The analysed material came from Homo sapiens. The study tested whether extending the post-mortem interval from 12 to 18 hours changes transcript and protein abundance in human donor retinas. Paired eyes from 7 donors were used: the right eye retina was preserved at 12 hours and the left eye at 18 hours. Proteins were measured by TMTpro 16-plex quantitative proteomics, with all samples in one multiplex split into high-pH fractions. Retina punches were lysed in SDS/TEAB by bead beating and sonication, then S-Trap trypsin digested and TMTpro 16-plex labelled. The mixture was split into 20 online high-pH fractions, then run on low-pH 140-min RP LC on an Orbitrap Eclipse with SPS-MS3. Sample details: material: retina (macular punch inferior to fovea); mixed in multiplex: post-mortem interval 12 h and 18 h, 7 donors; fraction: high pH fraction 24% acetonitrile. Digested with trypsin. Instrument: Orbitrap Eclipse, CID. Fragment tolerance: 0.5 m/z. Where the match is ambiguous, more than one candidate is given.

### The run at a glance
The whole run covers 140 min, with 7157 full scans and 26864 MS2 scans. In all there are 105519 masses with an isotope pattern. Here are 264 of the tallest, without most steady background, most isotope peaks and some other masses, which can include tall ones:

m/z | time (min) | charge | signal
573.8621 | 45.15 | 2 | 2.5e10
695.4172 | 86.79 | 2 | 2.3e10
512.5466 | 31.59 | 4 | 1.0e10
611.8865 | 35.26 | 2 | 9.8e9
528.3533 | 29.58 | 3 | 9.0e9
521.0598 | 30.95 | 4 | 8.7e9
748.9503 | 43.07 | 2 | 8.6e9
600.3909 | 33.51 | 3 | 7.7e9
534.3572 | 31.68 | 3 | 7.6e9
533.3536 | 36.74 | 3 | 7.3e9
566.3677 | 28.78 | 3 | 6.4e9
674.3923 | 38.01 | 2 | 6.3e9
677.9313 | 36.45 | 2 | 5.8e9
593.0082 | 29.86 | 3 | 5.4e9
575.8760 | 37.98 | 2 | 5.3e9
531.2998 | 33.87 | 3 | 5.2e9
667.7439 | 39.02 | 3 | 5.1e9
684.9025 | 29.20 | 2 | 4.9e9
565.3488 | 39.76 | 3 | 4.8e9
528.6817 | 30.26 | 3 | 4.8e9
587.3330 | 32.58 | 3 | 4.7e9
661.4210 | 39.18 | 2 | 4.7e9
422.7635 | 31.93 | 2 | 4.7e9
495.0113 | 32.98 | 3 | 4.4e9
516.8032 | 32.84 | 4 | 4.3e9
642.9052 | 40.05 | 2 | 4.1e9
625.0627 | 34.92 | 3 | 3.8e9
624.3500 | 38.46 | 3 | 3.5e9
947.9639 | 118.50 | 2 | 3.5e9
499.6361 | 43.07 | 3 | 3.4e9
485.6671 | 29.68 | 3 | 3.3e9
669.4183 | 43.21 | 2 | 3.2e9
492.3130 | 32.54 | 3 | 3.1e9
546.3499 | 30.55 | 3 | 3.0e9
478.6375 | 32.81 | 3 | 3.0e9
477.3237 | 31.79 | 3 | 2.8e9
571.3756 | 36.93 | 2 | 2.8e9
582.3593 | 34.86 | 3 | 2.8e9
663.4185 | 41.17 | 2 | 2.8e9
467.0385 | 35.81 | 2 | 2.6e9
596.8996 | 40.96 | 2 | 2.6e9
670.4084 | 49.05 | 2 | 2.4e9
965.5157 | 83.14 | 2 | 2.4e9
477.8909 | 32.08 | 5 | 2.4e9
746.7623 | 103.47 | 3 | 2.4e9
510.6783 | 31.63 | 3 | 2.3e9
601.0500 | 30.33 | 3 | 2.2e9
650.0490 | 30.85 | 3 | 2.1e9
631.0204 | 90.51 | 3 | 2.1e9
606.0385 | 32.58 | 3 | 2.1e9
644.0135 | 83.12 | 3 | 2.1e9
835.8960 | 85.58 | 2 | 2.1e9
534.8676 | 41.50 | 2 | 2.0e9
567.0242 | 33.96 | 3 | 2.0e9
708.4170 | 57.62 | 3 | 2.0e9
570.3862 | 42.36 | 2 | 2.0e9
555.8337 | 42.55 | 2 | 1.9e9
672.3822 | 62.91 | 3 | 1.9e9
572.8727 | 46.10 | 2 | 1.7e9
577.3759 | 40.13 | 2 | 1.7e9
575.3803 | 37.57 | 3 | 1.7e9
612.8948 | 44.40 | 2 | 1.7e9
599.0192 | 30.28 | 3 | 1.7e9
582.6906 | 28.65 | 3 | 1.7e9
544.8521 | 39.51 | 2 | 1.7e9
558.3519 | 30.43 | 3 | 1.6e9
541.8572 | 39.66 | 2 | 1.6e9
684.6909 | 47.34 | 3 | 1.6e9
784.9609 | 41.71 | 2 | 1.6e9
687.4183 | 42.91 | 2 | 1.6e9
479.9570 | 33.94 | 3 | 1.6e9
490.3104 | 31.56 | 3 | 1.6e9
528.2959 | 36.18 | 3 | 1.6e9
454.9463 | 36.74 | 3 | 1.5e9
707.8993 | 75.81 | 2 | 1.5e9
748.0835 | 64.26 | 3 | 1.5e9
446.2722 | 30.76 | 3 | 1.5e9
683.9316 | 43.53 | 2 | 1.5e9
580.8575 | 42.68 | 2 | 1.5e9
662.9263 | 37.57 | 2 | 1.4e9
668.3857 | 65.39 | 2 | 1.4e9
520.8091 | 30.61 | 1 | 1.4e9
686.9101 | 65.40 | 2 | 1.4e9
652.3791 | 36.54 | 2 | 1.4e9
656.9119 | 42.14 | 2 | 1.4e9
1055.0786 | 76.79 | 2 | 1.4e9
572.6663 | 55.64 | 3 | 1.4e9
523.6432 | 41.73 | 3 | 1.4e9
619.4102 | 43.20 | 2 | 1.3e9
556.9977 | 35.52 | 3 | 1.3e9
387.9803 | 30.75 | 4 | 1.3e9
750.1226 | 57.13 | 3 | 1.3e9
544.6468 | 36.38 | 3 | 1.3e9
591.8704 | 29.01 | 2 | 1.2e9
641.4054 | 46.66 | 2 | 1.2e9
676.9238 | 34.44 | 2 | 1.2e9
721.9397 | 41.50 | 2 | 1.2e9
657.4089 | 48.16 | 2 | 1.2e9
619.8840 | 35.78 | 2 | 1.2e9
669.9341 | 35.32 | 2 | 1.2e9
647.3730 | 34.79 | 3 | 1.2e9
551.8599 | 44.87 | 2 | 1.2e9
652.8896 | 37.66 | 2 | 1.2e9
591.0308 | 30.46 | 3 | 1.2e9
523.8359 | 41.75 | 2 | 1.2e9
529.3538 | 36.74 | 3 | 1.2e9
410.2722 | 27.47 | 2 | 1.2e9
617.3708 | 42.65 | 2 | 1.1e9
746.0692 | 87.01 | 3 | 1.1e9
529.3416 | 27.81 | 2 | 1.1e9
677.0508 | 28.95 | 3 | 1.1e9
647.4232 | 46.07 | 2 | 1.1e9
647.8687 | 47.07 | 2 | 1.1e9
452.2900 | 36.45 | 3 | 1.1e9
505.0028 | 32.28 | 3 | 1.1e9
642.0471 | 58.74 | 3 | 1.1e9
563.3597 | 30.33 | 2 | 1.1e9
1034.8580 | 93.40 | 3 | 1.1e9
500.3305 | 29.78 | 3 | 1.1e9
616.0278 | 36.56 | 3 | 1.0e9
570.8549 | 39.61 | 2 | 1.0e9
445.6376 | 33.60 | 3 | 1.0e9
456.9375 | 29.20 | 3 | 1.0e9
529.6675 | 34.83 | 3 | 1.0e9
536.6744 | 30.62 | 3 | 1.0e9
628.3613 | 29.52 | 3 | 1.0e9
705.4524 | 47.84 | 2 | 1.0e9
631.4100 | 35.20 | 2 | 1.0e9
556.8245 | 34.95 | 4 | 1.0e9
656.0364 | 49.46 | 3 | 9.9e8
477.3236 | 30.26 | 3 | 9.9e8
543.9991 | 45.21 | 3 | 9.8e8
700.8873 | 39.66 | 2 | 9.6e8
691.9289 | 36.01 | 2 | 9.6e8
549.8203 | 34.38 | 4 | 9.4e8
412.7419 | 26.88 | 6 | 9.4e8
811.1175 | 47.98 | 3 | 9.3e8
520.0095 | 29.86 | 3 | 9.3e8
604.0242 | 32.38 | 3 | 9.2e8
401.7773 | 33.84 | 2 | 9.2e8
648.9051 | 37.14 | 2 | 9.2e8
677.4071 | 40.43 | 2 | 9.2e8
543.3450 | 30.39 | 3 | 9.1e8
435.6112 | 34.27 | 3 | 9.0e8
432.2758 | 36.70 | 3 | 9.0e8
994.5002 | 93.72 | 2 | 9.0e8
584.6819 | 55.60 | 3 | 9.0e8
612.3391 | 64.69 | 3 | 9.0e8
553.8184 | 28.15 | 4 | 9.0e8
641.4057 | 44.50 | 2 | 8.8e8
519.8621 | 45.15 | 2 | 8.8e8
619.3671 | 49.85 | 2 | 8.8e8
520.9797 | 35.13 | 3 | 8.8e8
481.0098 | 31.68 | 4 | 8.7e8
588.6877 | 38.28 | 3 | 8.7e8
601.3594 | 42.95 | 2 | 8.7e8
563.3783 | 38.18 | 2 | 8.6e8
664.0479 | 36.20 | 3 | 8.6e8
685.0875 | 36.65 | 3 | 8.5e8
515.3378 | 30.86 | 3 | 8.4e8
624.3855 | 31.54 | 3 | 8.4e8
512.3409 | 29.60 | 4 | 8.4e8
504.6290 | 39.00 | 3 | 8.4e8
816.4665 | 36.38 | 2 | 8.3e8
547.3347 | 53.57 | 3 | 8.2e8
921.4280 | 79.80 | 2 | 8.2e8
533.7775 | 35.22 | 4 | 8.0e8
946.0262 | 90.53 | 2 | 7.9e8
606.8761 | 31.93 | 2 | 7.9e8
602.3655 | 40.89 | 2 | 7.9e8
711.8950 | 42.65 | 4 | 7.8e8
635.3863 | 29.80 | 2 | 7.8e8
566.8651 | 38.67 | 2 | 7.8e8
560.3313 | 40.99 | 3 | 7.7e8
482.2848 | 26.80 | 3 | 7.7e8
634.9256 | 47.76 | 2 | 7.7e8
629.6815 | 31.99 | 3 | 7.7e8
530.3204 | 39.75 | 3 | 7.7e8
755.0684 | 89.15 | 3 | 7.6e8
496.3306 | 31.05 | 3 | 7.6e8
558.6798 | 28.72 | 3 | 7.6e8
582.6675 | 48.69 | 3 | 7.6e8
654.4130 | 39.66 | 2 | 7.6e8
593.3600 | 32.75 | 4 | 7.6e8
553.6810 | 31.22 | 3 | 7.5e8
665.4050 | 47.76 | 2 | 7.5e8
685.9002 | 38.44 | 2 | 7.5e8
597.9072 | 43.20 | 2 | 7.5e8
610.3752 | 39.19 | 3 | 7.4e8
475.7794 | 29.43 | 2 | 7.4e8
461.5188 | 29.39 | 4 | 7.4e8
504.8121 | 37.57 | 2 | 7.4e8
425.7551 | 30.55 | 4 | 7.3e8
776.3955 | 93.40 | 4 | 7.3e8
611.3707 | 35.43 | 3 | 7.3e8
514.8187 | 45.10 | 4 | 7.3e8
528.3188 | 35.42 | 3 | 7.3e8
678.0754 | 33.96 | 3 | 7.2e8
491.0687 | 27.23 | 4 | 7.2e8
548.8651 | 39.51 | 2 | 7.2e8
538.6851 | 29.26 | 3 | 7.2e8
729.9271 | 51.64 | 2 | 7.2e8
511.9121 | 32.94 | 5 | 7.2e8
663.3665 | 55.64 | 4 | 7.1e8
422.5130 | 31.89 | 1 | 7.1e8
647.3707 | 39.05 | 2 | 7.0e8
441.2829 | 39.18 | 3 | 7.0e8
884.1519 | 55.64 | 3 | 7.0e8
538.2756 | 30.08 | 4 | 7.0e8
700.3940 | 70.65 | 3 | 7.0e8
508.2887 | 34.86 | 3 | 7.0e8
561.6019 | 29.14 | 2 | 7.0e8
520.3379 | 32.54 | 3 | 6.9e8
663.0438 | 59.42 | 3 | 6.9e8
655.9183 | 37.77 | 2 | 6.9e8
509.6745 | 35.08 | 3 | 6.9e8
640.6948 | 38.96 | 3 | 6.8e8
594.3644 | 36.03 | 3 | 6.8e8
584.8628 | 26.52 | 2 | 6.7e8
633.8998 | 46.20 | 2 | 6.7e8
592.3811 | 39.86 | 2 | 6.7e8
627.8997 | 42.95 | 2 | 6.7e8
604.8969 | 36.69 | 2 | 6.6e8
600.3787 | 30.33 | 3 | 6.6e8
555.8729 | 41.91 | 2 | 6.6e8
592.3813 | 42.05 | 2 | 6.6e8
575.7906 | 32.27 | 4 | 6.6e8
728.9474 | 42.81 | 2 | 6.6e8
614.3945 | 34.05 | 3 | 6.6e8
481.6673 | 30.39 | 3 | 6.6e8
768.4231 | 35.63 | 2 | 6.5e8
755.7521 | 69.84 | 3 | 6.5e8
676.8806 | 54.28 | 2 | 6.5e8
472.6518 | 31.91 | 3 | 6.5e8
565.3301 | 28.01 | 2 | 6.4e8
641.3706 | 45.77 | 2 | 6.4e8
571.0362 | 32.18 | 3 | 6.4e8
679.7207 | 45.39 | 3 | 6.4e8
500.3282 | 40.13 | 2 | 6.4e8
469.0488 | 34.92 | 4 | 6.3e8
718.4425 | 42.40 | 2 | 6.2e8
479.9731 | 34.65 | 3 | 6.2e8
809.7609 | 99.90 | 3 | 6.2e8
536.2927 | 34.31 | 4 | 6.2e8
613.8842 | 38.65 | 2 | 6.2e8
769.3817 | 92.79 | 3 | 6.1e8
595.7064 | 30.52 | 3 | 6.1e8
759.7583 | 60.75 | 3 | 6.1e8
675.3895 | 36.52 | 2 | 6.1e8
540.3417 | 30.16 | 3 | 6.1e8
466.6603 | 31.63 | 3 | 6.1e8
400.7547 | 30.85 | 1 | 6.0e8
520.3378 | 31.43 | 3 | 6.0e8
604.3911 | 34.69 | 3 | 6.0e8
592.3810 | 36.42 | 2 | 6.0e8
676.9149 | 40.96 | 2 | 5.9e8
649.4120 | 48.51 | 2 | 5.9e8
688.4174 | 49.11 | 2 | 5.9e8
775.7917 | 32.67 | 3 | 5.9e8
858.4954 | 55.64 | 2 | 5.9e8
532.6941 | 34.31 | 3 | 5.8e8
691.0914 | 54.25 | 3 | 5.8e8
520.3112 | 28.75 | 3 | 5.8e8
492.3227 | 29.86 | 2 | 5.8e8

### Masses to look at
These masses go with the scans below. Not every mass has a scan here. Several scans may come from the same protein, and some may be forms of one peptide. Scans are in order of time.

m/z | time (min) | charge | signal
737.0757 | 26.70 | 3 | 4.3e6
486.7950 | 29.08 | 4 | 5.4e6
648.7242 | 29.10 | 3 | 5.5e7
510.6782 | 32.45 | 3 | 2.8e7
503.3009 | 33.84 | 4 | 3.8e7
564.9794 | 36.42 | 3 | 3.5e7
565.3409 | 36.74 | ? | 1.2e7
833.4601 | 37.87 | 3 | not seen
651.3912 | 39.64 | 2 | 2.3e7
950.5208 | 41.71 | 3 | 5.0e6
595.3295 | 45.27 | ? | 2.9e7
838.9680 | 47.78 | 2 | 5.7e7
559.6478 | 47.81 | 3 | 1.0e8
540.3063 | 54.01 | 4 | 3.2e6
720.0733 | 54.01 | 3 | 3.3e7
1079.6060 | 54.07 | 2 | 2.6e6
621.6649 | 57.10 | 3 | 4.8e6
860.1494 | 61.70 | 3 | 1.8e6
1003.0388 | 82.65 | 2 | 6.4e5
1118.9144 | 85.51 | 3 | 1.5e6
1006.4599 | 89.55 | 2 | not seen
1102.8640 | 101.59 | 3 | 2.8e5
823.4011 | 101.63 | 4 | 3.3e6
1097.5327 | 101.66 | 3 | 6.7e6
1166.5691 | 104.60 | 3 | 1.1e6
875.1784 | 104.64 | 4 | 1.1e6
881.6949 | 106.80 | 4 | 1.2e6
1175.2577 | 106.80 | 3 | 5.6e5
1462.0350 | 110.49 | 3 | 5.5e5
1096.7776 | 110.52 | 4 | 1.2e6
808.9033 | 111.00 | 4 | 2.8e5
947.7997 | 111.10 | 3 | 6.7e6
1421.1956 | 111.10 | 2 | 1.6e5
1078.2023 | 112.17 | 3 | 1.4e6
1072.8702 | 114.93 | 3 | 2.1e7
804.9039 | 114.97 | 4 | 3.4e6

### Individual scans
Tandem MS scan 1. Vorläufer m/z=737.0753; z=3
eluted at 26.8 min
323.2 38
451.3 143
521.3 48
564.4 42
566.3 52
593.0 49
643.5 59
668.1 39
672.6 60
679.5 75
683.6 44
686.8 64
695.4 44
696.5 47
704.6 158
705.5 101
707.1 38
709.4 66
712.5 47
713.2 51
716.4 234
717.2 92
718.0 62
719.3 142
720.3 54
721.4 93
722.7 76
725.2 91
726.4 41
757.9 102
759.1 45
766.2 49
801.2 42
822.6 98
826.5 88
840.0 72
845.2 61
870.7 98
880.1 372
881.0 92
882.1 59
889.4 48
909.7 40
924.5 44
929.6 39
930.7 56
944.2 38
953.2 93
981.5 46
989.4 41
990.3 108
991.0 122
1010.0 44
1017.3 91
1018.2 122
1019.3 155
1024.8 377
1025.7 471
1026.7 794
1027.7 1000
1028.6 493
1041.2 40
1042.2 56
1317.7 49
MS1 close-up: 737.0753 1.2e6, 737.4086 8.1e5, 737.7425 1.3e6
Suggested sequence: (tmtpro)-SESAASSTGK(tmtpro)EDK(tmtpro)
Confidence in the match: 99%
Protein: Telomeric repeat-binding factor 2 (TERF2, Q15554)
Peak annotations: 451.3 [y1]; 566.3 [y2]; 695.4 [y3]; 593.0 [y5++]; 643.5 [y6++]; 766.2 [y9++]; 845.2 [y11++]; 909.7 [y12++]; 521.3 [b2]; 679.5 [b4]; 924.5 [b7]; 1025.7 [b8]; 757.9 [b10++]; 822.6 [b11++]; 880.1 [b12++]; 721.4 [y8-H2O++]

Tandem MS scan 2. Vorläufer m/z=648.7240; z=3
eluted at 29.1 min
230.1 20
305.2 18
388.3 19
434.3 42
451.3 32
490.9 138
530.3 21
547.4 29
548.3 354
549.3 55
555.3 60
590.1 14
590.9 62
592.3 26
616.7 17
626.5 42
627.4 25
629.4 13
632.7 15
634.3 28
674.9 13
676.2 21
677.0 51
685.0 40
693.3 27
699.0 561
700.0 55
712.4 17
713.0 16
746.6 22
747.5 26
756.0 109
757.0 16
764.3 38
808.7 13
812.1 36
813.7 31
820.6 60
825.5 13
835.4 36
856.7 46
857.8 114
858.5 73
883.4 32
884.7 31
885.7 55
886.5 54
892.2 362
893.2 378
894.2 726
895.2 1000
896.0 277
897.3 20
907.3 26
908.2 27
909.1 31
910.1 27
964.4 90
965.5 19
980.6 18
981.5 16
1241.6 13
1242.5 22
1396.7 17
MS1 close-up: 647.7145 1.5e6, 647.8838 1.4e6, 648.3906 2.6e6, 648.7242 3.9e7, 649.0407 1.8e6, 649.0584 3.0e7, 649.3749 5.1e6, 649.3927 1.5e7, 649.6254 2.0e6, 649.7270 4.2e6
Suggested sequence: (tmtpro)-ESATAAEK(tmtpro)PK(tmtpro)
Confidence in the match: 99%
Protein: Isoform 3 of Hexokinase-1 (HK1, P19367-3)
Peak annotations: 451.3 [y1]; 548.3 [y2]; 490.9 [y3++]; 555.3 [y4++]; 590.9 [y5++]; 626.5 [y6++]; 677.0 [y7++]; 756.0 [y9++]; 592.3 [b3]; 693.3 [b4]; 764.3 [b5]; 835.4 [b6]; 964.4 [b7]; 1396.7 [b8]; 699.0 [b8++]; 530.3 [y2-H2O]; 549.3 [y2 13C]; 965.5 [b7 13C]

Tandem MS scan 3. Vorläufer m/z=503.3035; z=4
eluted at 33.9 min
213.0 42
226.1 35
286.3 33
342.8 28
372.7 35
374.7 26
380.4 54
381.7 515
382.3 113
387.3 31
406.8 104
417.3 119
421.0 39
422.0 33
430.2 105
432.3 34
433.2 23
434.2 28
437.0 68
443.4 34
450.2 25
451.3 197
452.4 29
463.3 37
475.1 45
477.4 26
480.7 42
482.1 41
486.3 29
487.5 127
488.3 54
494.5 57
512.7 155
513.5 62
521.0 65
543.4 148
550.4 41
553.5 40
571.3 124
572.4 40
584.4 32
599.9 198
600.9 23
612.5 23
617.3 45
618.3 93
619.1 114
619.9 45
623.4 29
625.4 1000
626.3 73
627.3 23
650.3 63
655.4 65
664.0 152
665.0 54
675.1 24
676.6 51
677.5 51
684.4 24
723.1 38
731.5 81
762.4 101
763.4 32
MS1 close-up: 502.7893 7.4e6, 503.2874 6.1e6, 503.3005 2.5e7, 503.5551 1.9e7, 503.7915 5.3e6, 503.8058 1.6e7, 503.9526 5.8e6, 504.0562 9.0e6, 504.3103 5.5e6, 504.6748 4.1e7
Suggested sequence: unknown

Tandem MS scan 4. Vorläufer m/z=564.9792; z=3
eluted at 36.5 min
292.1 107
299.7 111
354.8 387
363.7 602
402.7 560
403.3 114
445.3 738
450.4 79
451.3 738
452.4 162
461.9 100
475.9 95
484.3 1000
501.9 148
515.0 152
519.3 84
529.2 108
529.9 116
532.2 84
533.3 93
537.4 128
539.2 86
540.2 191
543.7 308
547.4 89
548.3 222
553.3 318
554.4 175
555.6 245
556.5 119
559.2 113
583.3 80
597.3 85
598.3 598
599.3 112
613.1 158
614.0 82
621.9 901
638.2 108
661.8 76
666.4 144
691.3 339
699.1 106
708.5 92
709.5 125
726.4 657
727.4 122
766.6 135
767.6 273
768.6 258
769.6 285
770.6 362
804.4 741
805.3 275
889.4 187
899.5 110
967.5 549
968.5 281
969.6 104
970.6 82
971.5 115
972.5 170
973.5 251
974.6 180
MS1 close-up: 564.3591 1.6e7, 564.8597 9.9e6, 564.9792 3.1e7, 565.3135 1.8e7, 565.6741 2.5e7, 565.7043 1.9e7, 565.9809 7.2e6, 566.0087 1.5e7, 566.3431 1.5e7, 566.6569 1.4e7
Suggested sequence: (tmtpro)-GTNNLYQM(ox)K(tmtpro)
Confidence in the match: 99%
Protein: Rod cGMP-specific 3',5'-cyclic phosphodiesterase subunit alpha (PDE6A, P16499) (or a close relative)
Peak annotations: 451.3 [y1]; 598.3 [y2]; 299.7 [y2++]; 726.4 [y3]; 363.7 [y3++]; 889.4 [y4]; 445.3 [y4++]; 501.9 [y5++]; 666.4 [y8++]; 691.3 [b4]; 804.4 [b5]; 402.7 [b5++]; 967.5 [b6]; 484.3 [b6++]; 548.3 [b7++]; 621.9 [b8++]; 452.4 [y1 13C]; 599.3 [y2 13C]; 727.4 [y3 13C]; 805.3 [b5 13C]; 968.5 [b6 13C]

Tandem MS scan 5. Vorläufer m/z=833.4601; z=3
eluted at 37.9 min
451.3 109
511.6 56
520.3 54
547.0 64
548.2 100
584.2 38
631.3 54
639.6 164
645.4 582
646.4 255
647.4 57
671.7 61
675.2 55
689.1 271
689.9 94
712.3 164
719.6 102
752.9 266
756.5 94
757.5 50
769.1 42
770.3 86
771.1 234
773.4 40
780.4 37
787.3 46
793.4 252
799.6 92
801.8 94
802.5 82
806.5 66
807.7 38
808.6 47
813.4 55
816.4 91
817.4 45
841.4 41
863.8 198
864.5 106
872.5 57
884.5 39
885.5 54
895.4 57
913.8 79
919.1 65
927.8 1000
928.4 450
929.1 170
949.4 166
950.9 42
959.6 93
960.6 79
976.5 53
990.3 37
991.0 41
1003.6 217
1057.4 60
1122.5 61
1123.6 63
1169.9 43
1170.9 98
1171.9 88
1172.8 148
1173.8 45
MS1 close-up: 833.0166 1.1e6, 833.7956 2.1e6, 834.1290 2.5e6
Suggested sequence: (tmtpro)-SQPPVAHAGQVYGEQPPK(tmtpro)
Confidence in the match: 99%
Protein: Caskin-1 (CASKIN1, Q8WXD9)
Peak annotations: 451.3 [y1]; 548.2 [y2]; 645.4 [y3]; 773.4 [y4]; 959.6 [y6]; 1122.5 [y7]; 990.3 [y16++]; 520.3 [b2]; 813.4 [b5]; 639.6 [b10++]; 689.1 [b11++]; 770.3 [b12++]; 863.8 [b14++]; 927.8 [b15++]; 756.5 [y4-NH3]; 885.5 [y5-NH3]; 1003.6 [b7-H2O]; 646.4 [y3 13C]; 757.5 [y4-NH3 13C]

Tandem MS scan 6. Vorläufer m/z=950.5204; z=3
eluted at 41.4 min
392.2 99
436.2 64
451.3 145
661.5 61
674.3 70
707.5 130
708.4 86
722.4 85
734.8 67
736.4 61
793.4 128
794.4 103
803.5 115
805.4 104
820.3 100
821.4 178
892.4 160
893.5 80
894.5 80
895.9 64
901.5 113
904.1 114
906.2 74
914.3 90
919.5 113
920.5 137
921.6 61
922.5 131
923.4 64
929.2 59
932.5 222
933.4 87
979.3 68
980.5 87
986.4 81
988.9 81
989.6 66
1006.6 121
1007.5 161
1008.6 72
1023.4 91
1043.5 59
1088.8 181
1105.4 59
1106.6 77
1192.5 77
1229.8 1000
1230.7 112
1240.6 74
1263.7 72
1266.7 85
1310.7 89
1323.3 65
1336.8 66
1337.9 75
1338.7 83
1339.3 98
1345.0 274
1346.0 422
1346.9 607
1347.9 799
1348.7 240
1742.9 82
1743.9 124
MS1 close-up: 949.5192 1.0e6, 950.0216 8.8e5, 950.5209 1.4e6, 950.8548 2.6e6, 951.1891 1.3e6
Suggested sequence: (tmtpro)-SPGQAQLGPQLGQPQPRPPPQGGPR
Confidence in the match: 90%
Protein: Synapsin-3 (SYN3, O14994)
Peak annotations: 805.4 [y8]; 734.8 [y14++]; 904.1 [y17++]; 932.5 [y18++]; 988.9 [y19++]; 1088.8 [y21++]; 1229.8 [y24++]; 820.3 [y24+++]; 392.2 [b1]; 674.3 [b4]; 986.4 [b7]; 1043.5 [b8]; 1023.4 [b17++]; 1338.7 [b24++]; 1266.7 [y12-NH3]; 1240.6 [a10]

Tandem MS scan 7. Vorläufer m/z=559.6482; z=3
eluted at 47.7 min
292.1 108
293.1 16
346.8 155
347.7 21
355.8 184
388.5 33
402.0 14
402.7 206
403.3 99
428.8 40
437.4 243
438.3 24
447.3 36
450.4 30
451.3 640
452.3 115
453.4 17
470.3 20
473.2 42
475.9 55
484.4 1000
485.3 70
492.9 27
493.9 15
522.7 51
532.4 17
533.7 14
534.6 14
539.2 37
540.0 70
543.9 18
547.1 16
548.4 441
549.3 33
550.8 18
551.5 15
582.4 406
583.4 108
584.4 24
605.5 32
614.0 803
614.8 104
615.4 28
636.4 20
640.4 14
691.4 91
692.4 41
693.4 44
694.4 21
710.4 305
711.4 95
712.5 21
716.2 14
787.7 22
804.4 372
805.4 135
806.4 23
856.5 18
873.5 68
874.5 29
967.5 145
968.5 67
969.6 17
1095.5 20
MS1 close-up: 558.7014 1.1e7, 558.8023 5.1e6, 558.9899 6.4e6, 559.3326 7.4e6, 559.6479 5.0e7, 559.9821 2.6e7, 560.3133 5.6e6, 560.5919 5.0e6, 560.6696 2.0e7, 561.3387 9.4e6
Compared with scan 4, this peptide measures about 15.99 Da lighter. Shared peaks include that scan's b4, b5, b5++, b6, b6++, b7++ and y1. Moved by the same mass, divided by the ion's charge: that scan's b8++ to 614.0, y2 to 582.4, y3 to 710.4, y3++ to 355.8, y4 to 873.5.
Suggested sequence: (tmtpro)-GTNNLYQMK(tmtpro)
Confidence in the match: 99%
Protein: Rod cGMP-specific 3',5'-cyclic phosphodiesterase subunit alpha (PDE6A, P16499) (or a close relative)
Peak annotations: 451.3 [y1]; 582.4 [y2]; 710.4 [y3]; 355.8 [y3++]; 873.5 [y4]; 437.4 [y4++]; 691.4 [b4]; 804.4 [b5]; 402.7 [b5++]; 967.5 [b6]; 484.4 [b6++]; 548.4 [b7++]; 614.0 [b8++]; 693.4 [y3-NH3]; 452.3 [y1 13C]; 583.4 [y2 13C]; 694.4 [y3-NH3 13C]; 711.4 [y3 13C]; 805.4 [b5 13C]; 874.5 [y4 13C]; 968.5 [b6 13C]

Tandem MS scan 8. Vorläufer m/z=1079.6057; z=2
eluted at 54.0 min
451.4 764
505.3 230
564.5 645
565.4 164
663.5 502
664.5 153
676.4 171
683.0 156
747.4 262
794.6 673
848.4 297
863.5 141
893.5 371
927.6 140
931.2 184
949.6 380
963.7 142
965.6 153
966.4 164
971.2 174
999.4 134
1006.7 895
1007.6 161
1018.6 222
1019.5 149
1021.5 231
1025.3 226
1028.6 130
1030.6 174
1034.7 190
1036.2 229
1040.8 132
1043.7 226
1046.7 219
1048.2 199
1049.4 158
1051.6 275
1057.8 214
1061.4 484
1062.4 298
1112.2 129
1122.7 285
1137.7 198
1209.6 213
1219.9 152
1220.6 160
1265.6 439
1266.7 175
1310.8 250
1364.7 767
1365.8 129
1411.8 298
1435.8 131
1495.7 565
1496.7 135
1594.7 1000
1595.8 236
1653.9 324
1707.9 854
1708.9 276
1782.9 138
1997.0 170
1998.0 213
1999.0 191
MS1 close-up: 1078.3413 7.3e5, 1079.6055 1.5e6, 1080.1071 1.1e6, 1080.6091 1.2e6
Suggested sequence: (tmtpro)-AEGGGATTSTQVMVIK(tmtpro)
Confidence in the match: 99%
Protein: Methyl-CpG-binding protein 2 (MECP2, P51608)
Peak annotations: 451.4 [y1]; 564.5 [y2]; 663.5 [y3]; 794.6 [y4]; 893.5 [y5]; 1122.7 [y7]; 1209.6 [y8]; 1310.8 [y9]; 1411.8 [y10]; 1653.9 [y14]; 1782.9 [y15]; 505.3 [b2]; 676.4 [b5]; 747.4 [b6]; 848.4 [b7]; 949.6 [b8]; 1137.7 [b10]; 1265.6 [b11]; 1364.7 [b12]; 1495.7 [b13]; 1594.7 [b14]; 1707.9 [b15]; 1018.6 [b9-H2O]; 565.4 [y2 13C]; 664.5 [y3 13C]; 1019.5 [b9-H2O 13C]; 1266.7 [b11 13C]; 1365.8 [b12 13C]; 1496.7 [b13 13C]; 1595.8 [b14 13C]; 1708.9 [b15 13C]

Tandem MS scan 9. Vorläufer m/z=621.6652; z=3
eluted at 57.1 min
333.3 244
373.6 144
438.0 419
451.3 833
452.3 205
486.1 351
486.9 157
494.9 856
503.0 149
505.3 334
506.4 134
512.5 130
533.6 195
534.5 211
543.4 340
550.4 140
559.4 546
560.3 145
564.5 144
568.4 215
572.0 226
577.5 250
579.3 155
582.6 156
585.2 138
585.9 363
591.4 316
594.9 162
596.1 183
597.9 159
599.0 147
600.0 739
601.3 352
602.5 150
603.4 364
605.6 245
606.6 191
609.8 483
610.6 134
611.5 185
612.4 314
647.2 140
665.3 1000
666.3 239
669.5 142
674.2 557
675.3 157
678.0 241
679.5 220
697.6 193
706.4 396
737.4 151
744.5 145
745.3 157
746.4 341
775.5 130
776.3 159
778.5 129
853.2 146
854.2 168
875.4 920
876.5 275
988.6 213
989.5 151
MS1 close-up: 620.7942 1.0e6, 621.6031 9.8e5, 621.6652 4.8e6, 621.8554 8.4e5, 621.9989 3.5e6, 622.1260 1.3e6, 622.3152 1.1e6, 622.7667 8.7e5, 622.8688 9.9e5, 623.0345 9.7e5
Suggested sequence: (tmtpro)-TVLQQNPIPMM(ox)DR
Confidence in the match: 55%
Lower-ranked matches: (tmtpro)-TVLQQNPIPM(ox)MDR [40%]
The peaks do not settle the modification site.
Protein: Rod cGMP-specific 3',5'-cyclic phosphodiesterase subunit alpha (PDE6A, P16499)
Peak annotations, assuming the first: 568.4 [y4]; 665.3 [y5]; 333.3 [y5++]; 875.4 [y7]; 559.4 [y9++]; 505.3 [b2]; 746.4 [b4]; 988.6 [b6]; 494.9 [b6++]; 543.4 [b7++]; 600.0 [b8++]; 438.0 [y7++ or b5++]; 778.5 [y6 or b11-H2O++]; 506.4 [b2 13C]; 666.3 [y5 13C]; 876.5 [y7 13C]

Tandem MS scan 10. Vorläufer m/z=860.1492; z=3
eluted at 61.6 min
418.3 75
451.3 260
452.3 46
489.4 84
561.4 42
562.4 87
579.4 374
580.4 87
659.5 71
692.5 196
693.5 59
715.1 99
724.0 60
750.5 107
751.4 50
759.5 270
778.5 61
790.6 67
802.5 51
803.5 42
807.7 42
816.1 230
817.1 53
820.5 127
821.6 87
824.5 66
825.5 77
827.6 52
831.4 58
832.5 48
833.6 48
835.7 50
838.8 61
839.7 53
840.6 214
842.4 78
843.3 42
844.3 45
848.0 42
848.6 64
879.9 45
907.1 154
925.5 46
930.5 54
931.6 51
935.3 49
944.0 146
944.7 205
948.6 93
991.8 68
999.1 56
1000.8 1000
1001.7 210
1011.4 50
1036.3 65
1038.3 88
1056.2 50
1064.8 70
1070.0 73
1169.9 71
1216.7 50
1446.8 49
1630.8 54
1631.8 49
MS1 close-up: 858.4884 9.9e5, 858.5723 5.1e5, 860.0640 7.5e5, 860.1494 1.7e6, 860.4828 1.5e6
Suggested sequence: (tmtpro)-IAPTDQGTQTEALQQLQK(tmtpro)
Confidence in the match: 99%
Protein: 55 kDa erythrocyte membrane protein (MPP1, Q00013)
Peak annotations: 451.3 [y1]; 579.4 [y2]; 692.5 [y3]; 820.5 [y4]; 948.6 [y5]; 418.3 [b1]; 489.4 [b2]; 930.5 [b6]; 1216.7 [b9]; 1446.8 [b11]; 724.0 [b11++]; 759.5 [b12++]; 1630.8 [b13]; 944.0 [b15++]; 1000.8 [b16++]; 1064.8 [b17++]; 561.4 [y2-H2O]; 562.4 [y2-NH3]; 715.1 [b11-H2O++]; 750.5 [b12-H2O++]; 816.1 [b13++ or y12-H2O++]; 452.3 [y1 13C]; 580.4 [y2 13C]; 693.5 [y3 13C]; 821.6 [y4 13C]; 1631.8 [b13 13C]

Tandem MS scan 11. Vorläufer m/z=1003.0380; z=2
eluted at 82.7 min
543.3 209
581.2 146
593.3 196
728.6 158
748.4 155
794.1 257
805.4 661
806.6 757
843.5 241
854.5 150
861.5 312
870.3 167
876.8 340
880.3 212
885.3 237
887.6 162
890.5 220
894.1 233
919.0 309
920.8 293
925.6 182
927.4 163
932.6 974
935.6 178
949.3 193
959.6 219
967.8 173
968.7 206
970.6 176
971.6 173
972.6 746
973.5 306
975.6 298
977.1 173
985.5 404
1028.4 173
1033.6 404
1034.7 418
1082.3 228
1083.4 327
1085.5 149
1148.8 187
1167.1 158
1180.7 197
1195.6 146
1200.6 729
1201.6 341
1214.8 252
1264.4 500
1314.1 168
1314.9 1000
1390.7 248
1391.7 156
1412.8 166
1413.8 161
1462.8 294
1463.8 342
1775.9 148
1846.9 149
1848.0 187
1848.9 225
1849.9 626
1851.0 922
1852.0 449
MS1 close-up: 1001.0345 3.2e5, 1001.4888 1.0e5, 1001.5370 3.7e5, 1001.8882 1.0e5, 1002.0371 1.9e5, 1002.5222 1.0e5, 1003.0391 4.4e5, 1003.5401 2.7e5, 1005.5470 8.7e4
Suggested sequence: no confident match

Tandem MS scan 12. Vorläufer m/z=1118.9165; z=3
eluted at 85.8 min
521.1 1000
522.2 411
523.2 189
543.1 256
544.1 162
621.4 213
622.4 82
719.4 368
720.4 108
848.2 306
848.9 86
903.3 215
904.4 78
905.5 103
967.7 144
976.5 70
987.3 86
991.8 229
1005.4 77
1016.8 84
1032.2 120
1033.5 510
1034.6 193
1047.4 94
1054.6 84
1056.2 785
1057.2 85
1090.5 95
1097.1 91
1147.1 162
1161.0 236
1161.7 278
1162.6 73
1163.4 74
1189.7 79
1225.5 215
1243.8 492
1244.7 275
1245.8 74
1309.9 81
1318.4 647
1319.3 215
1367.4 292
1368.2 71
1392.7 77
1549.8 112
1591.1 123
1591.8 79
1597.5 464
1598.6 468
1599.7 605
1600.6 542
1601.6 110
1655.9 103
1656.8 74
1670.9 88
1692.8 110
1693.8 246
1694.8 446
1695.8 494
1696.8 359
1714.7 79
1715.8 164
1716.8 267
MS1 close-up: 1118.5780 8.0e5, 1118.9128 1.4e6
Suggested sequence: (tmtpro)-GLEDGEAGEEEEK(tmtpro)EPLPSLDVFLSR as its M+1 isotope
Confidence in the match: 99%
Protein: Splicing factor ESS-2 homolog (ESS2, Q96DF8)
Peak annotations: 621.4 [y5]; 1243.8 [y11]; 903.3 [y13++]; 967.7 [y14++]; 1032.2 [y15++]; 1097.1 [y16++]; 1189.7 [y18++]; 1225.5 [y19++]; 1318.4 [y21++]; 719.4 [b4]; 905.5 [b6]; 976.5 [b7]; 1549.8 [b12]; 991.8 [b13++]; 1056.2 [b14++]; 1309.9 [b19++]; 1367.4 [b20++]; 1005.4 [a8]; 1392.7 [a11]; 1033.5 [y9 or b8]; 1047.4 [b14-H2O++ or b14-NH3++]; 1161.0 [y17++ or b16++]; 622.4 [y5 13C]; 720.4 [b4 13C]; 1244.7 [y11 13C]

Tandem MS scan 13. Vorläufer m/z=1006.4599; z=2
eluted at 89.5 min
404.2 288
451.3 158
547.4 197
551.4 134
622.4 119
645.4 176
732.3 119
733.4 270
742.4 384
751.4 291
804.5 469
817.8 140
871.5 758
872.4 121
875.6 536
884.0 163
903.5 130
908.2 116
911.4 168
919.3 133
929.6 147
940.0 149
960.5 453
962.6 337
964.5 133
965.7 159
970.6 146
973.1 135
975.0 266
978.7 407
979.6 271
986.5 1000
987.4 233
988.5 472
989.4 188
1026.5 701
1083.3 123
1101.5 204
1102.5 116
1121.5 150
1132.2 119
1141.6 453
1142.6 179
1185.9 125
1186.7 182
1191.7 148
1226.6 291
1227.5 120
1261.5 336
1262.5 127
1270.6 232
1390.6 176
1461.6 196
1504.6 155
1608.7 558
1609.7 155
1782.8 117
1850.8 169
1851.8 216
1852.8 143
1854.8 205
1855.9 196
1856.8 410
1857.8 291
Suggested sequence: (tmtpro)-VFAEC(cam)N(deam)DESFWFR
Confidence in the match: 99%
Protein: OCIA domain-containing protein 1 (OCIAD1, Q9NX40)
Peak annotations: 742.4 [y5]; 871.5 [y6]; 986.5 [y7]; 1101.5 [y8]; 1261.5 [y9]; 1390.6 [y10]; 1461.6 [y11]; 1608.7 [y12]; 404.2 [b1]; 551.4 [b2]; 622.4 [b3]; 751.4 [b4]; 911.4 [b5]; 1026.5 [b6]; 1141.6 [b7]; 1270.6 [b8]; 1504.6 [b10]; 733.4 [b4-H2O]; 872.4 [y6 13C]; 987.4 [y7 13C]; 1102.5 [y8 13C]; 1142.6 [b7 13C]; 1262.5 [y9 13C]; 1609.7 [y12 13C]

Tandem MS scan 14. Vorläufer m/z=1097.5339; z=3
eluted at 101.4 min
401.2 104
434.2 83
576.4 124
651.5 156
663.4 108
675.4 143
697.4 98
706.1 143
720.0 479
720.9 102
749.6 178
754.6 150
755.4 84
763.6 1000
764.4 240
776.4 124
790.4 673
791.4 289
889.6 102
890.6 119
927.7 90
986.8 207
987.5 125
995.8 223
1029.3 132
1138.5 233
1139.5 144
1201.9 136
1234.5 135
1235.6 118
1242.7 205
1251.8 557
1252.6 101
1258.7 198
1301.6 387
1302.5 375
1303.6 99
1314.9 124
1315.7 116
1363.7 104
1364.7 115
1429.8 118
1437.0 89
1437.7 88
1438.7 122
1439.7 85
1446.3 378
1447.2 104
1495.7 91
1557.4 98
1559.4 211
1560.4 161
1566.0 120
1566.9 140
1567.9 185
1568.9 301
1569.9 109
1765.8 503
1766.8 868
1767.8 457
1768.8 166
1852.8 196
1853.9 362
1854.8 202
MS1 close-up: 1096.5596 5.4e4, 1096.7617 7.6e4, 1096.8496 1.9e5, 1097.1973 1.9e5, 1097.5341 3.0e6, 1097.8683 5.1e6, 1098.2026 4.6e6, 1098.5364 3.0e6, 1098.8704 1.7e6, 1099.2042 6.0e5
Suggested sequence: (tmtpro)-EAAVDFSNYHSPSSMEESEIIFDLLR
Confidence in the match: 99%
Protein: Rod cGMP-specific 3',5'-cyclic phosphodiesterase subunit alpha (PDE6A, P16499)
Peak annotations: 401.2 [y3]; 663.4 [y5]; 776.4 [y6]; 889.6 [y7]; 1234.5 [y10]; 1363.7 [y11]; 1765.8 [y15]; 1852.8 [y16]; 995.8 [y17++]; 434.2 [b1]; 576.4 [b3]; 675.4 [b4]; 790.4 [b5]; 1138.5 [b8]; 1301.6 [b9]; 1438.7 [b10]; 720.0 [b10++]; 763.6 [b11++]; 1029.3 [b16++]; 1201.9 [b19++]; 1314.9 [b21++]; 1139.5 [b8 13C]; 1235.6 [y10 13C]; 1302.5 [b9 13C]; 1439.7 [b10 13C]

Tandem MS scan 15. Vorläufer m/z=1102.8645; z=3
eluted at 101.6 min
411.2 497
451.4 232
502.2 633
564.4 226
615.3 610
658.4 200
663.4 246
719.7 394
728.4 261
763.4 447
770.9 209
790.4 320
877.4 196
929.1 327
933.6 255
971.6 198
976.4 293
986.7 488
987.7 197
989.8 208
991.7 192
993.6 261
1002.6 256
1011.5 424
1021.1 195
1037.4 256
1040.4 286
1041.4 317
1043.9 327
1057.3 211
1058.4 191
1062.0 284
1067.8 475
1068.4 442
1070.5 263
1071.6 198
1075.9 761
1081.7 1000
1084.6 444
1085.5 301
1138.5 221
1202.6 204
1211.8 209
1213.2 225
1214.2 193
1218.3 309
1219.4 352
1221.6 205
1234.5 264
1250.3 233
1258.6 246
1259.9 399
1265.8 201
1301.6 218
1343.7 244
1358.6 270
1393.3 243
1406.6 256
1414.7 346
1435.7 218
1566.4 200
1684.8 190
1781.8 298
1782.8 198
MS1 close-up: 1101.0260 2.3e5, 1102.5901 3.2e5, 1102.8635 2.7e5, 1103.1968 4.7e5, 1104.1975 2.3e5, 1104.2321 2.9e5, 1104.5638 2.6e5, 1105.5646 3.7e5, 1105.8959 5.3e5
Relative to scan 14, this peptide measures about 15.99 Da heavier. The peaks in common include scan 14's b5, b8, b9, b10++, b11++, y5 and y10. Shifted by that mass, divided by the ion's charge: that scan's b16++ to 1037.4, y15 to 1781.8.
Suggested sequence: (tmtpro)-EAAVDFSNYHSPSSM(ox)EESEIIFDLLR
Confidence in the match: 90%
Protein: Rod cGMP-specific 3',5'-cyclic phosphodiesterase subunit alpha (PDE6A, P16499)
Peak annotations: 663.4 [y5]; 1234.5 [y10]; 1684.8 [y14]; 1781.8 [y15]; 790.4 [b5]; 1138.5 [b8]; 1301.6 [b9]; 719.7 [b10++]; 763.4 [b11++]; 1037.4 [b16++]; 1782.8 [y15 13C]

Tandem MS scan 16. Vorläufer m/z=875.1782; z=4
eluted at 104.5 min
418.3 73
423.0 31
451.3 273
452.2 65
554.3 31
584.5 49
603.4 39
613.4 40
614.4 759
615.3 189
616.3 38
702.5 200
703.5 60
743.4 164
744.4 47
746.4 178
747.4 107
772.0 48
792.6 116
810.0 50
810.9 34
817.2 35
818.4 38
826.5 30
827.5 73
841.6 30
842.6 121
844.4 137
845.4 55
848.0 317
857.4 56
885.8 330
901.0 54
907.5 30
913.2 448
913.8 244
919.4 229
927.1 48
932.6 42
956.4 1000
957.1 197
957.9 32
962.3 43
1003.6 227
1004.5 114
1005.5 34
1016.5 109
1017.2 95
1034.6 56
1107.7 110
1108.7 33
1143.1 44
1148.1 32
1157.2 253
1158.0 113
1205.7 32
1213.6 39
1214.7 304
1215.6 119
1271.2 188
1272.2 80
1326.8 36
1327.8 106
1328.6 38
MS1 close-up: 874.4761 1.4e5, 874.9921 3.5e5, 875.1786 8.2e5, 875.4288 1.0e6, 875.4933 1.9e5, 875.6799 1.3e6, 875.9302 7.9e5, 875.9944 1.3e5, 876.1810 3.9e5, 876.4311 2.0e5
Suggested sequence: (tmtpro)-IANVPNTEEDEHFC(triox)DFVDILTEYK(tmtpro)
Confidence in the match: 85%
Protein: Rod cGMP-specific 3',5'-cyclic phosphodiesterase subunit alpha (PDE6A, P16499)
Peak annotations: 451.3 [y1]; 614.4 [y2]; 743.4 [y3]; 844.4 [y4]; 418.3 [b1]; 603.4 [b3]; 702.5 [b4]; 901.0 [b13++]; 1107.7 [b16++]; 1157.2 [b17++]; 1214.7 [b18++]; 1271.2 [b19++]; 1327.8 [b20++]; 826.5 [y4-H2O]; 818.4 [b12-H2O++]; 452.2 [y1 13C]; 615.3 [y2 13C]; 703.5 [b4 13C]; 744.4 [y3 13C]; 845.4 [y4 13C]

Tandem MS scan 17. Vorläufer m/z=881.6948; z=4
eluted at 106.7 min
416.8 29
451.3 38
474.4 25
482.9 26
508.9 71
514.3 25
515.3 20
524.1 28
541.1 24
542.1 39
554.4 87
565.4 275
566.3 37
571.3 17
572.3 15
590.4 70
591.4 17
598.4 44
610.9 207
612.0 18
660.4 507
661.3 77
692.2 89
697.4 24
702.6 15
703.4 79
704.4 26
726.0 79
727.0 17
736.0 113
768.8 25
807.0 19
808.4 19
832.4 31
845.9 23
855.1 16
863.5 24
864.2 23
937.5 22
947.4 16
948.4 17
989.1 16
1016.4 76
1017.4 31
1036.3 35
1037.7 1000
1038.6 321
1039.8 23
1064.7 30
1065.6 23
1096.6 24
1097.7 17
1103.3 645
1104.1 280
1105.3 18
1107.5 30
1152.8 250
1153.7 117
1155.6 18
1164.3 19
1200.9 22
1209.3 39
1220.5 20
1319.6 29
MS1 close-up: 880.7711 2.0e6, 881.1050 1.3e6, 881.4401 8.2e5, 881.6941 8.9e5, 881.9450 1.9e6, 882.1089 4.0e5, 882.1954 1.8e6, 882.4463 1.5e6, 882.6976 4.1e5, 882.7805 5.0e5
Suggested sequence: (tmtpro)-DAVLEDC(cam)LVMPDQEIVFPLDMGIVGHVAH
Confidence in the match: 90%
Protein: Rod cGMP-specific 3',5'-cyclic phosphodiesterase subunit alpha (PDE6A, P16499)
Peak annotations: 1037.7 [y19++]; 692.2 [y19+++]; 1103.3 [y20++]; 736.0 [y20+++]; 1152.8 [y21++]; 1209.3 [y22++]; 590.4 [b3]; 703.4 [b4]; 832.4 [b5]; 1107.5 [b7]; 554.4 [b7++]; 1220.5 [b8]; 610.9 [b8++]; 1319.6 [b9]; 591.4 [b3 13C]; 704.4 [b4 13C]

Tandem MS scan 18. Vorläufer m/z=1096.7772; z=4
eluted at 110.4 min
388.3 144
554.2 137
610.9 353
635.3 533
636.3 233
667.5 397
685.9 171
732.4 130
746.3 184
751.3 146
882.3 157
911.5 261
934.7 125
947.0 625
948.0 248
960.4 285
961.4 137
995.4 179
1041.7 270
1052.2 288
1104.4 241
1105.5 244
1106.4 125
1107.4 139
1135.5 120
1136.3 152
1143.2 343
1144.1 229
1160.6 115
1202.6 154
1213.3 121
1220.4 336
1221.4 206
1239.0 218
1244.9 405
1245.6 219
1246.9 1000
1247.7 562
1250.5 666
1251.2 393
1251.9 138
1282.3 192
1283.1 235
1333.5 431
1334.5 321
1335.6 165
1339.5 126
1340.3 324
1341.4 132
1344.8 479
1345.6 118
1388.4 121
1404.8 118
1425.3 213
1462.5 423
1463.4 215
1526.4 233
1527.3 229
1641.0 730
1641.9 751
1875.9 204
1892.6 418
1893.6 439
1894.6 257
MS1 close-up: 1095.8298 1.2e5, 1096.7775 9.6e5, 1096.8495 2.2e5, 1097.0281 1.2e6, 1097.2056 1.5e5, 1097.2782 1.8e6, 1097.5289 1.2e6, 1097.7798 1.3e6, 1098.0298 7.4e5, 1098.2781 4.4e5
Suggested sequence: (tmtpro)-DYC(cam)GC(cam)M(ox)IIEDEDAPISITLDDTK(tmtpro)PDGSLPAIMGF
Confidence in the match: 90%
Protein: Amine oxidase [flavin-containing] A (MAOA, P21397)
Peak annotations: 635.3 [y6]; 1104.4 [y11]; 934.7 [y15++]; 1041.7 [y17++]; 1246.9 [y21++]; 1282.3 [y22++]; 1339.5 [y23++]; 1526.4 [y26++]; 960.4 [b5]; 1107.4 [b6]; 554.2 [b6++]; 1220.4 [b7]; 610.9 [b7++]; 1333.5 [b8]; 667.5 [b8++]; 1462.5 [b9]; 911.5 [b12++]; 1892.6 [b13]; 947.0 [b13++]; 995.4 [b14++]; 1202.6 [b18++]; 1641.0 [b23++]; 1143.2 [b17-H2O++]; 636.3 [y6 13C]; 961.4 [b5 13C]; 1221.4 [b7 13C]; 1334.5 [b8 13C]; 1463.4 [b9 13C]; 1893.6 [b13 13C]

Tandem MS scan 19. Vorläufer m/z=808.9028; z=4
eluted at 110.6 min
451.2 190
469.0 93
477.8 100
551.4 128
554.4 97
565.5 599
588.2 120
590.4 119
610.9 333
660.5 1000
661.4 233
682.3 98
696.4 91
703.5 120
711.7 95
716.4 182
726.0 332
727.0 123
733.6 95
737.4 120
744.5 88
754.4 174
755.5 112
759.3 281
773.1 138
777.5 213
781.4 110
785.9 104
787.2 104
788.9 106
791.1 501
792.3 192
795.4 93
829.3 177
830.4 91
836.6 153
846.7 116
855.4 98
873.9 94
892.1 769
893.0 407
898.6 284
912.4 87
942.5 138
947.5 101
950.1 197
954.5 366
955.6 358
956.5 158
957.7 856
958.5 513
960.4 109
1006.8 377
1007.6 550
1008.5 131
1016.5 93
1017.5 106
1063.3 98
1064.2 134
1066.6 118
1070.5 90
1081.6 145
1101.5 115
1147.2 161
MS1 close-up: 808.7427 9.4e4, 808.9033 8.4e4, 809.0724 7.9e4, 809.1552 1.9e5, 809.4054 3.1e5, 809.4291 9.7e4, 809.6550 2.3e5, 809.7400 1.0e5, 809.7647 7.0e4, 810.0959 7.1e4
Against scan 17, this peptide measures about 291.17 Da lighter. Recurring here: scan 17's b3 and b4. Moved by the same mass, divided by the ion's charge: scan 17's y19++ to 892.1 (y16++ here), y20++ to 957.7 (y17++ here), y21++ to 1006.8 (y18++ here).
Suggested sequence: (tmtpro)-DAVLEDC(cam)LVMPDQEIVFPLDM(ox)GIVGH
Confidence in the match: 85%
Protein: Rod cGMP-specific 3',5'-cyclic phosphodiesterase subunit alpha (PDE6A, P16499)
Peak annotations: 744.5 [y7]; 954.5 [y9]; 1101.5 [y10]; 785.9 [y14++]; 892.1 [y16++]; 957.7 [y17++]; 1006.8 [y18++]; 590.4 [b3]; 703.5 [b4]; 947.5 [b6]; 960.4 [b14++]; 1066.6 [b16++]

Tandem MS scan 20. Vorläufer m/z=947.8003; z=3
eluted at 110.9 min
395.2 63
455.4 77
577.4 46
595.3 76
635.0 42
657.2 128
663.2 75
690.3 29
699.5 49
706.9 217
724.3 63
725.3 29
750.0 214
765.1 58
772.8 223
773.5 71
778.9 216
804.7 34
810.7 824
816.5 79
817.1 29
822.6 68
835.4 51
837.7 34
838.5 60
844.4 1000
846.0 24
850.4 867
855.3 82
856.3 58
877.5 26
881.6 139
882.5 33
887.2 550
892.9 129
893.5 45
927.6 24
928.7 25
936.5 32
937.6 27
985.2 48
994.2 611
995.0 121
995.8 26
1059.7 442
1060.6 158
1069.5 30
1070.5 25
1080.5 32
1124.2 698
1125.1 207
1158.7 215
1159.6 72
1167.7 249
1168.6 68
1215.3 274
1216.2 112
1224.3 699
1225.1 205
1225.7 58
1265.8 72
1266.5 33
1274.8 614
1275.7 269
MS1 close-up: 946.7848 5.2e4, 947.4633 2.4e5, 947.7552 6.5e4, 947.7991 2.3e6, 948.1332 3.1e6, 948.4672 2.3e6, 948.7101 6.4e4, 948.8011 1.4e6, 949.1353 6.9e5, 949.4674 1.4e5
Suggested sequence: (tmtpro)-DGK(tmtpro)PFDEMDETLMESLTQF
Confidence in the match: 99%
Protein: Rod cGMP-specific 3',5'-cyclic phosphodiesterase subunit alpha (PDE6A, P16499)
Peak annotations: 395.2 [y3]; 595.3 [y5]; 724.3 [y6]; 855.3 [y7]; 1069.5 [y9]; 455.4 [b3++]; 635.0 [b6++]; 699.5 [b7++]; 765.1 [b8++]; 822.6 [b9++]; 887.2 [b10++]; 994.2 [b12++]; 1059.7 [b13++]; 1124.2 [b14++]; 1167.7 [b15++]; 1224.3 [b16++]; 1274.8 [b17++]; 1158.7 [b15-H2O++]; 1215.3 [b16-H2O++]; 881.6 [a3]; 725.3 [y6 13C]; 856.3 [y7 13C]; 1070.5 [y9 13C]

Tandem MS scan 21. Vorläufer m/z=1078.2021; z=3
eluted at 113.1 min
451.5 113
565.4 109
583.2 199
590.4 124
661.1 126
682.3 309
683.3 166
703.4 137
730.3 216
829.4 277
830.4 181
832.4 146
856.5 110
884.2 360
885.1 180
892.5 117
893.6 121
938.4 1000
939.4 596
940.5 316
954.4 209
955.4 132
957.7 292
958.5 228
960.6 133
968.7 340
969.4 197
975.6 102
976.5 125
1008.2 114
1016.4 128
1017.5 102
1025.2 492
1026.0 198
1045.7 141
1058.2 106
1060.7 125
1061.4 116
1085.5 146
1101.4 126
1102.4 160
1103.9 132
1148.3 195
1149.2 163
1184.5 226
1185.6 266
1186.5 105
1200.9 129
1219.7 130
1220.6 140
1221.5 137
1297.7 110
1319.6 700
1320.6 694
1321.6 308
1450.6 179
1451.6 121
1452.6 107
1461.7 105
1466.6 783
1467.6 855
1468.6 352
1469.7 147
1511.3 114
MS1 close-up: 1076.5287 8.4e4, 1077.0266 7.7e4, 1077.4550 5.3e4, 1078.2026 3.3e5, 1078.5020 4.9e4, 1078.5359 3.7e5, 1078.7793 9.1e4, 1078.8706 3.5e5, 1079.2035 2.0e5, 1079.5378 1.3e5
The same neutral mass as scan 19, at another charge, but 2 min later. A modification may sit on another residue here, which would move the fragments between the two sites. Shared peaks include scan 19's b3, b4 and y17++.
Suggested sequence: (tmtpro)-DAVLEDC(cam)LVM(ox)PDQEIVFPLDMGIVGH
Confidence in the match: 85%
Protein: Rod cGMP-specific 3',5'-cyclic phosphodiesterase subunit alpha (PDE6A, P16499)
Peak annotations: 938.4 [y9]; 1085.5 [y10]; 1184.5 [y11]; 1297.7 [y12]; 884.2 [y16++]; 957.7 [y17++]; 1200.9 [y21++]; 590.4 [b3]; 703.4 [b4]; 832.4 [b5]; 1220.6 [b8]; 1319.6 [b9]; 1466.6 [b10]; 968.7 [b14++]; 1025.2 [b15++]; 1148.3 [b17++]; 939.4 [y9 13C]; 1320.6 [b9 13C]; 1467.6 [b10 13C]

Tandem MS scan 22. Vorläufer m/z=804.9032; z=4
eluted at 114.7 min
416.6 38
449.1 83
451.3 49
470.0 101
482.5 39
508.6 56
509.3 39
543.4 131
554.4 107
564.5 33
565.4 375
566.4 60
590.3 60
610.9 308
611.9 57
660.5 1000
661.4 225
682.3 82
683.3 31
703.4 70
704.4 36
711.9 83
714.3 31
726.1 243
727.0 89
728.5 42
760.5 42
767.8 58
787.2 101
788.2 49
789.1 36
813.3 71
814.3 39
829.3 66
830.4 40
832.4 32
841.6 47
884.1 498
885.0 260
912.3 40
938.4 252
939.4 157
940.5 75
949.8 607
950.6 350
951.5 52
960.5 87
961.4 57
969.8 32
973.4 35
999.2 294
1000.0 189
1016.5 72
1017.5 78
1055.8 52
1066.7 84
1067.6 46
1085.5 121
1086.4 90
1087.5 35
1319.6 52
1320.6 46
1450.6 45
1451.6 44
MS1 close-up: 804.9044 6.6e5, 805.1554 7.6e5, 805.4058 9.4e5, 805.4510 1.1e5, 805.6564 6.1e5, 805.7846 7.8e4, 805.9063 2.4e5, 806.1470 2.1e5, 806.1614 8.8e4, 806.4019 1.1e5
Compared with scan 19, the neutral mass is about 16.00 Da lighter. The peaks in common include that scan's b3, b4, b14++ and b16++. Moved by the same mass, divided by the ion's charge: scan 19's y7 to 728.5, y9 to 938.4, y10 to 1085.5, y16++ to 884.1, y17++ to 949.8.
Suggested sequence: (tmtpro)-DAVLEDC(cam)LVMPDQEIVFPLDMGIVGH
Confidence in the match: 99%
Protein: Rod cGMP-specific 3',5'-cyclic phosphodiesterase subunit alpha (PDE6A, P16499)
Peak annotations: 482.5 [y5]; 728.5 [y7]; 841.6 [y8]; 938.4 [y9]; 470.0 [y9++]; 1085.5 [y10]; 543.4 [y10++]; 884.1 [y16++]; 949.8 [y17++]; 999.2 [y18++]; 590.3 [b3]; 703.4 [b4]; 832.4 [b5]; 554.4 [b7++]; 610.9 [b8++]; 1319.6 [b9]; 660.5 [b9++]; 1450.6 [b10]; 726.1 [b10++]; 960.5 [b14++]; 1066.7 [b16++]; 704.4 [b4 13C]; 939.4 [y9 13C]; 1086.4 [y10 13C]; 1320.6 [b9 13C]; 1451.6 [b10 13C]

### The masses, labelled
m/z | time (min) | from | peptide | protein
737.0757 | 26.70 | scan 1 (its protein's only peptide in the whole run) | (tmtpro)-SESAASSTGK(tmtpro)EDK(tmtpro) | TERF2 (rests on one peptide)
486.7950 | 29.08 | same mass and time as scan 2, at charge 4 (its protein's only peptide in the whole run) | (tmtpro)-ESATAAEK(tmtpro)PK(tmtpro) | HK1 (rests on one peptide)
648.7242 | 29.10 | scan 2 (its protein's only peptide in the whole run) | (tmtpro)-ESATAAEK(tmtpro)PK(tmtpro) | HK1 (rests on one peptide)
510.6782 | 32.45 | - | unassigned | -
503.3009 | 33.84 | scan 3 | unassigned | -
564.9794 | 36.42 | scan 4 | (tmtpro)-GTNNLYQM(ox)K(tmtpro) | PDE6A (or a close relative)
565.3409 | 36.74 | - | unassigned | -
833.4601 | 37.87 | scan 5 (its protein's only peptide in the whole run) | (tmtpro)-SQPPVAHAGQVYGEQPPK(tmtpro) | CASKIN1 (rests on one peptide)
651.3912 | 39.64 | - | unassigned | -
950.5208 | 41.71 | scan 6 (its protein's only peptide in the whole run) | (tmtpro)-SPGQAQLGPQLGQPQPRPPPQGGPR | SYN3 (rests on one peptide)
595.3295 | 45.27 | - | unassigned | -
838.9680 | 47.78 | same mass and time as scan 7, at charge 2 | (tmtpro)-GTNNLYQMK(tmtpro) | PDE6A (or a close relative)
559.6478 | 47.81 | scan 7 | (tmtpro)-GTNNLYQMK(tmtpro) | PDE6A (or a close relative)
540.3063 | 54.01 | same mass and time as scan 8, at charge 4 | (tmtpro)-AEGGGATTSTQVMVIK(tmtpro) | MECP2
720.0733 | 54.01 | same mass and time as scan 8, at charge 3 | (tmtpro)-AEGGGATTSTQVMVIK(tmtpro) | MECP2
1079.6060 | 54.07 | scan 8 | (tmtpro)-AEGGGATTSTQVMVIK(tmtpro) | MECP2
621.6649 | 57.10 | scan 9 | (tmtpro)-TVLQQNPIPMM(ox)DR (site uncertain) | PDE6A
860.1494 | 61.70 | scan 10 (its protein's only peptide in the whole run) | (tmtpro)-IAPTDQGTQTEALQQLQK(tmtpro) | MPP1 (rests on one peptide)
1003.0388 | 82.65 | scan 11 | unassigned | -
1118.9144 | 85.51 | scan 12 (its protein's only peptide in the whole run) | (tmtpro)-GLEDGEAGEEEEK(tmtpro)EPLPSLDVFLSR as its M+1 isotope | ESS2 (rests on one peptide)
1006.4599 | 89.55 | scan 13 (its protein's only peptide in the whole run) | (tmtpro)-VFAEC(cam)N(deam)DESFWFR | OCIAD1 (rests on one peptide)
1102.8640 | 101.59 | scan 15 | (tmtpro)-EAAVDFSNYHSPSSM(ox)EESEIIFDLLR | PDE6A
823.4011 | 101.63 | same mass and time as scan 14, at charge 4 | (tmtpro)-EAAVDFSNYHSPSSMEESEIIFDLLR | PDE6A
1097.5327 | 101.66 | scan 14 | (tmtpro)-EAAVDFSNYHSPSSMEESEIIFDLLR | PDE6A
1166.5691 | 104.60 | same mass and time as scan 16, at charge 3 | (tmtpro)-IANVPNTEEDEHFC(triox)DFVDILTEYK(tmtpro) | PDE6A
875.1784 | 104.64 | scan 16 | (tmtpro)-IANVPNTEEDEHFC(triox)DFVDILTEYK(tmtpro) | PDE6A
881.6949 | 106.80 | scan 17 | (tmtpro)-DAVLEDC(cam)LVMPDQEIVFPLDMGIVGHVAH | PDE6A
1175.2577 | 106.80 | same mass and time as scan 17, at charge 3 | (tmtpro)-DAVLEDC(cam)LVMPDQEIVFPLDMGIVGHVAH | PDE6A
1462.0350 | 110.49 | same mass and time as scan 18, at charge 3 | (tmtpro)-DYC(cam)GC(cam)M(ox)IIEDEDAPISITLDDTK(tmtpro)PDGSLPAIMGF | MAOA
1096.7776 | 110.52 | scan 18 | (tmtpro)-DYC(cam)GC(cam)M(ox)IIEDEDAPISITLDDTK(tmtpro)PDGSLPAIMGF | MAOA
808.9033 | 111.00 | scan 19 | (tmtpro)-DAVLEDC(cam)LVMPDQEIVFPLDM(ox)GIVGH | PDE6A
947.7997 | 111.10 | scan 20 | (tmtpro)-DGK(tmtpro)PFDEMDETLMESLTQF | PDE6A
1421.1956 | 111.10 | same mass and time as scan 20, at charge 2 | (tmtpro)-DGK(tmtpro)PFDEMDETLMESLTQF | PDE6A
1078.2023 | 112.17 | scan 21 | (tmtpro)-DAVLEDC(cam)LVM(ox)PDQEIVFPLDMGIVGH | PDE6A
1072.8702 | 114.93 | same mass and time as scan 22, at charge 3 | (tmtpro)-DAVLEDC(cam)LVMPDQEIVFPLDMGIVGH | PDE6A
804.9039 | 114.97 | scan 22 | (tmtpro)-DAVLEDC(cam)LVMPDQEIVFPLDMGIVGH | PDE6A

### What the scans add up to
- Scans 4, 7, 9, 14, 15, 16, 17, 19, 20, 21 and 22: 7 peptides of Rod cGMP-specific 3',5'-cyclic phosphodiesterase subunit alpha (PDE6A, P16499). These scans cover residues 41-66, 118-146, 150-173, 408-426, 605-613 and 751-763 of its 860 residues. 1 of the peptides could also come from a close relative.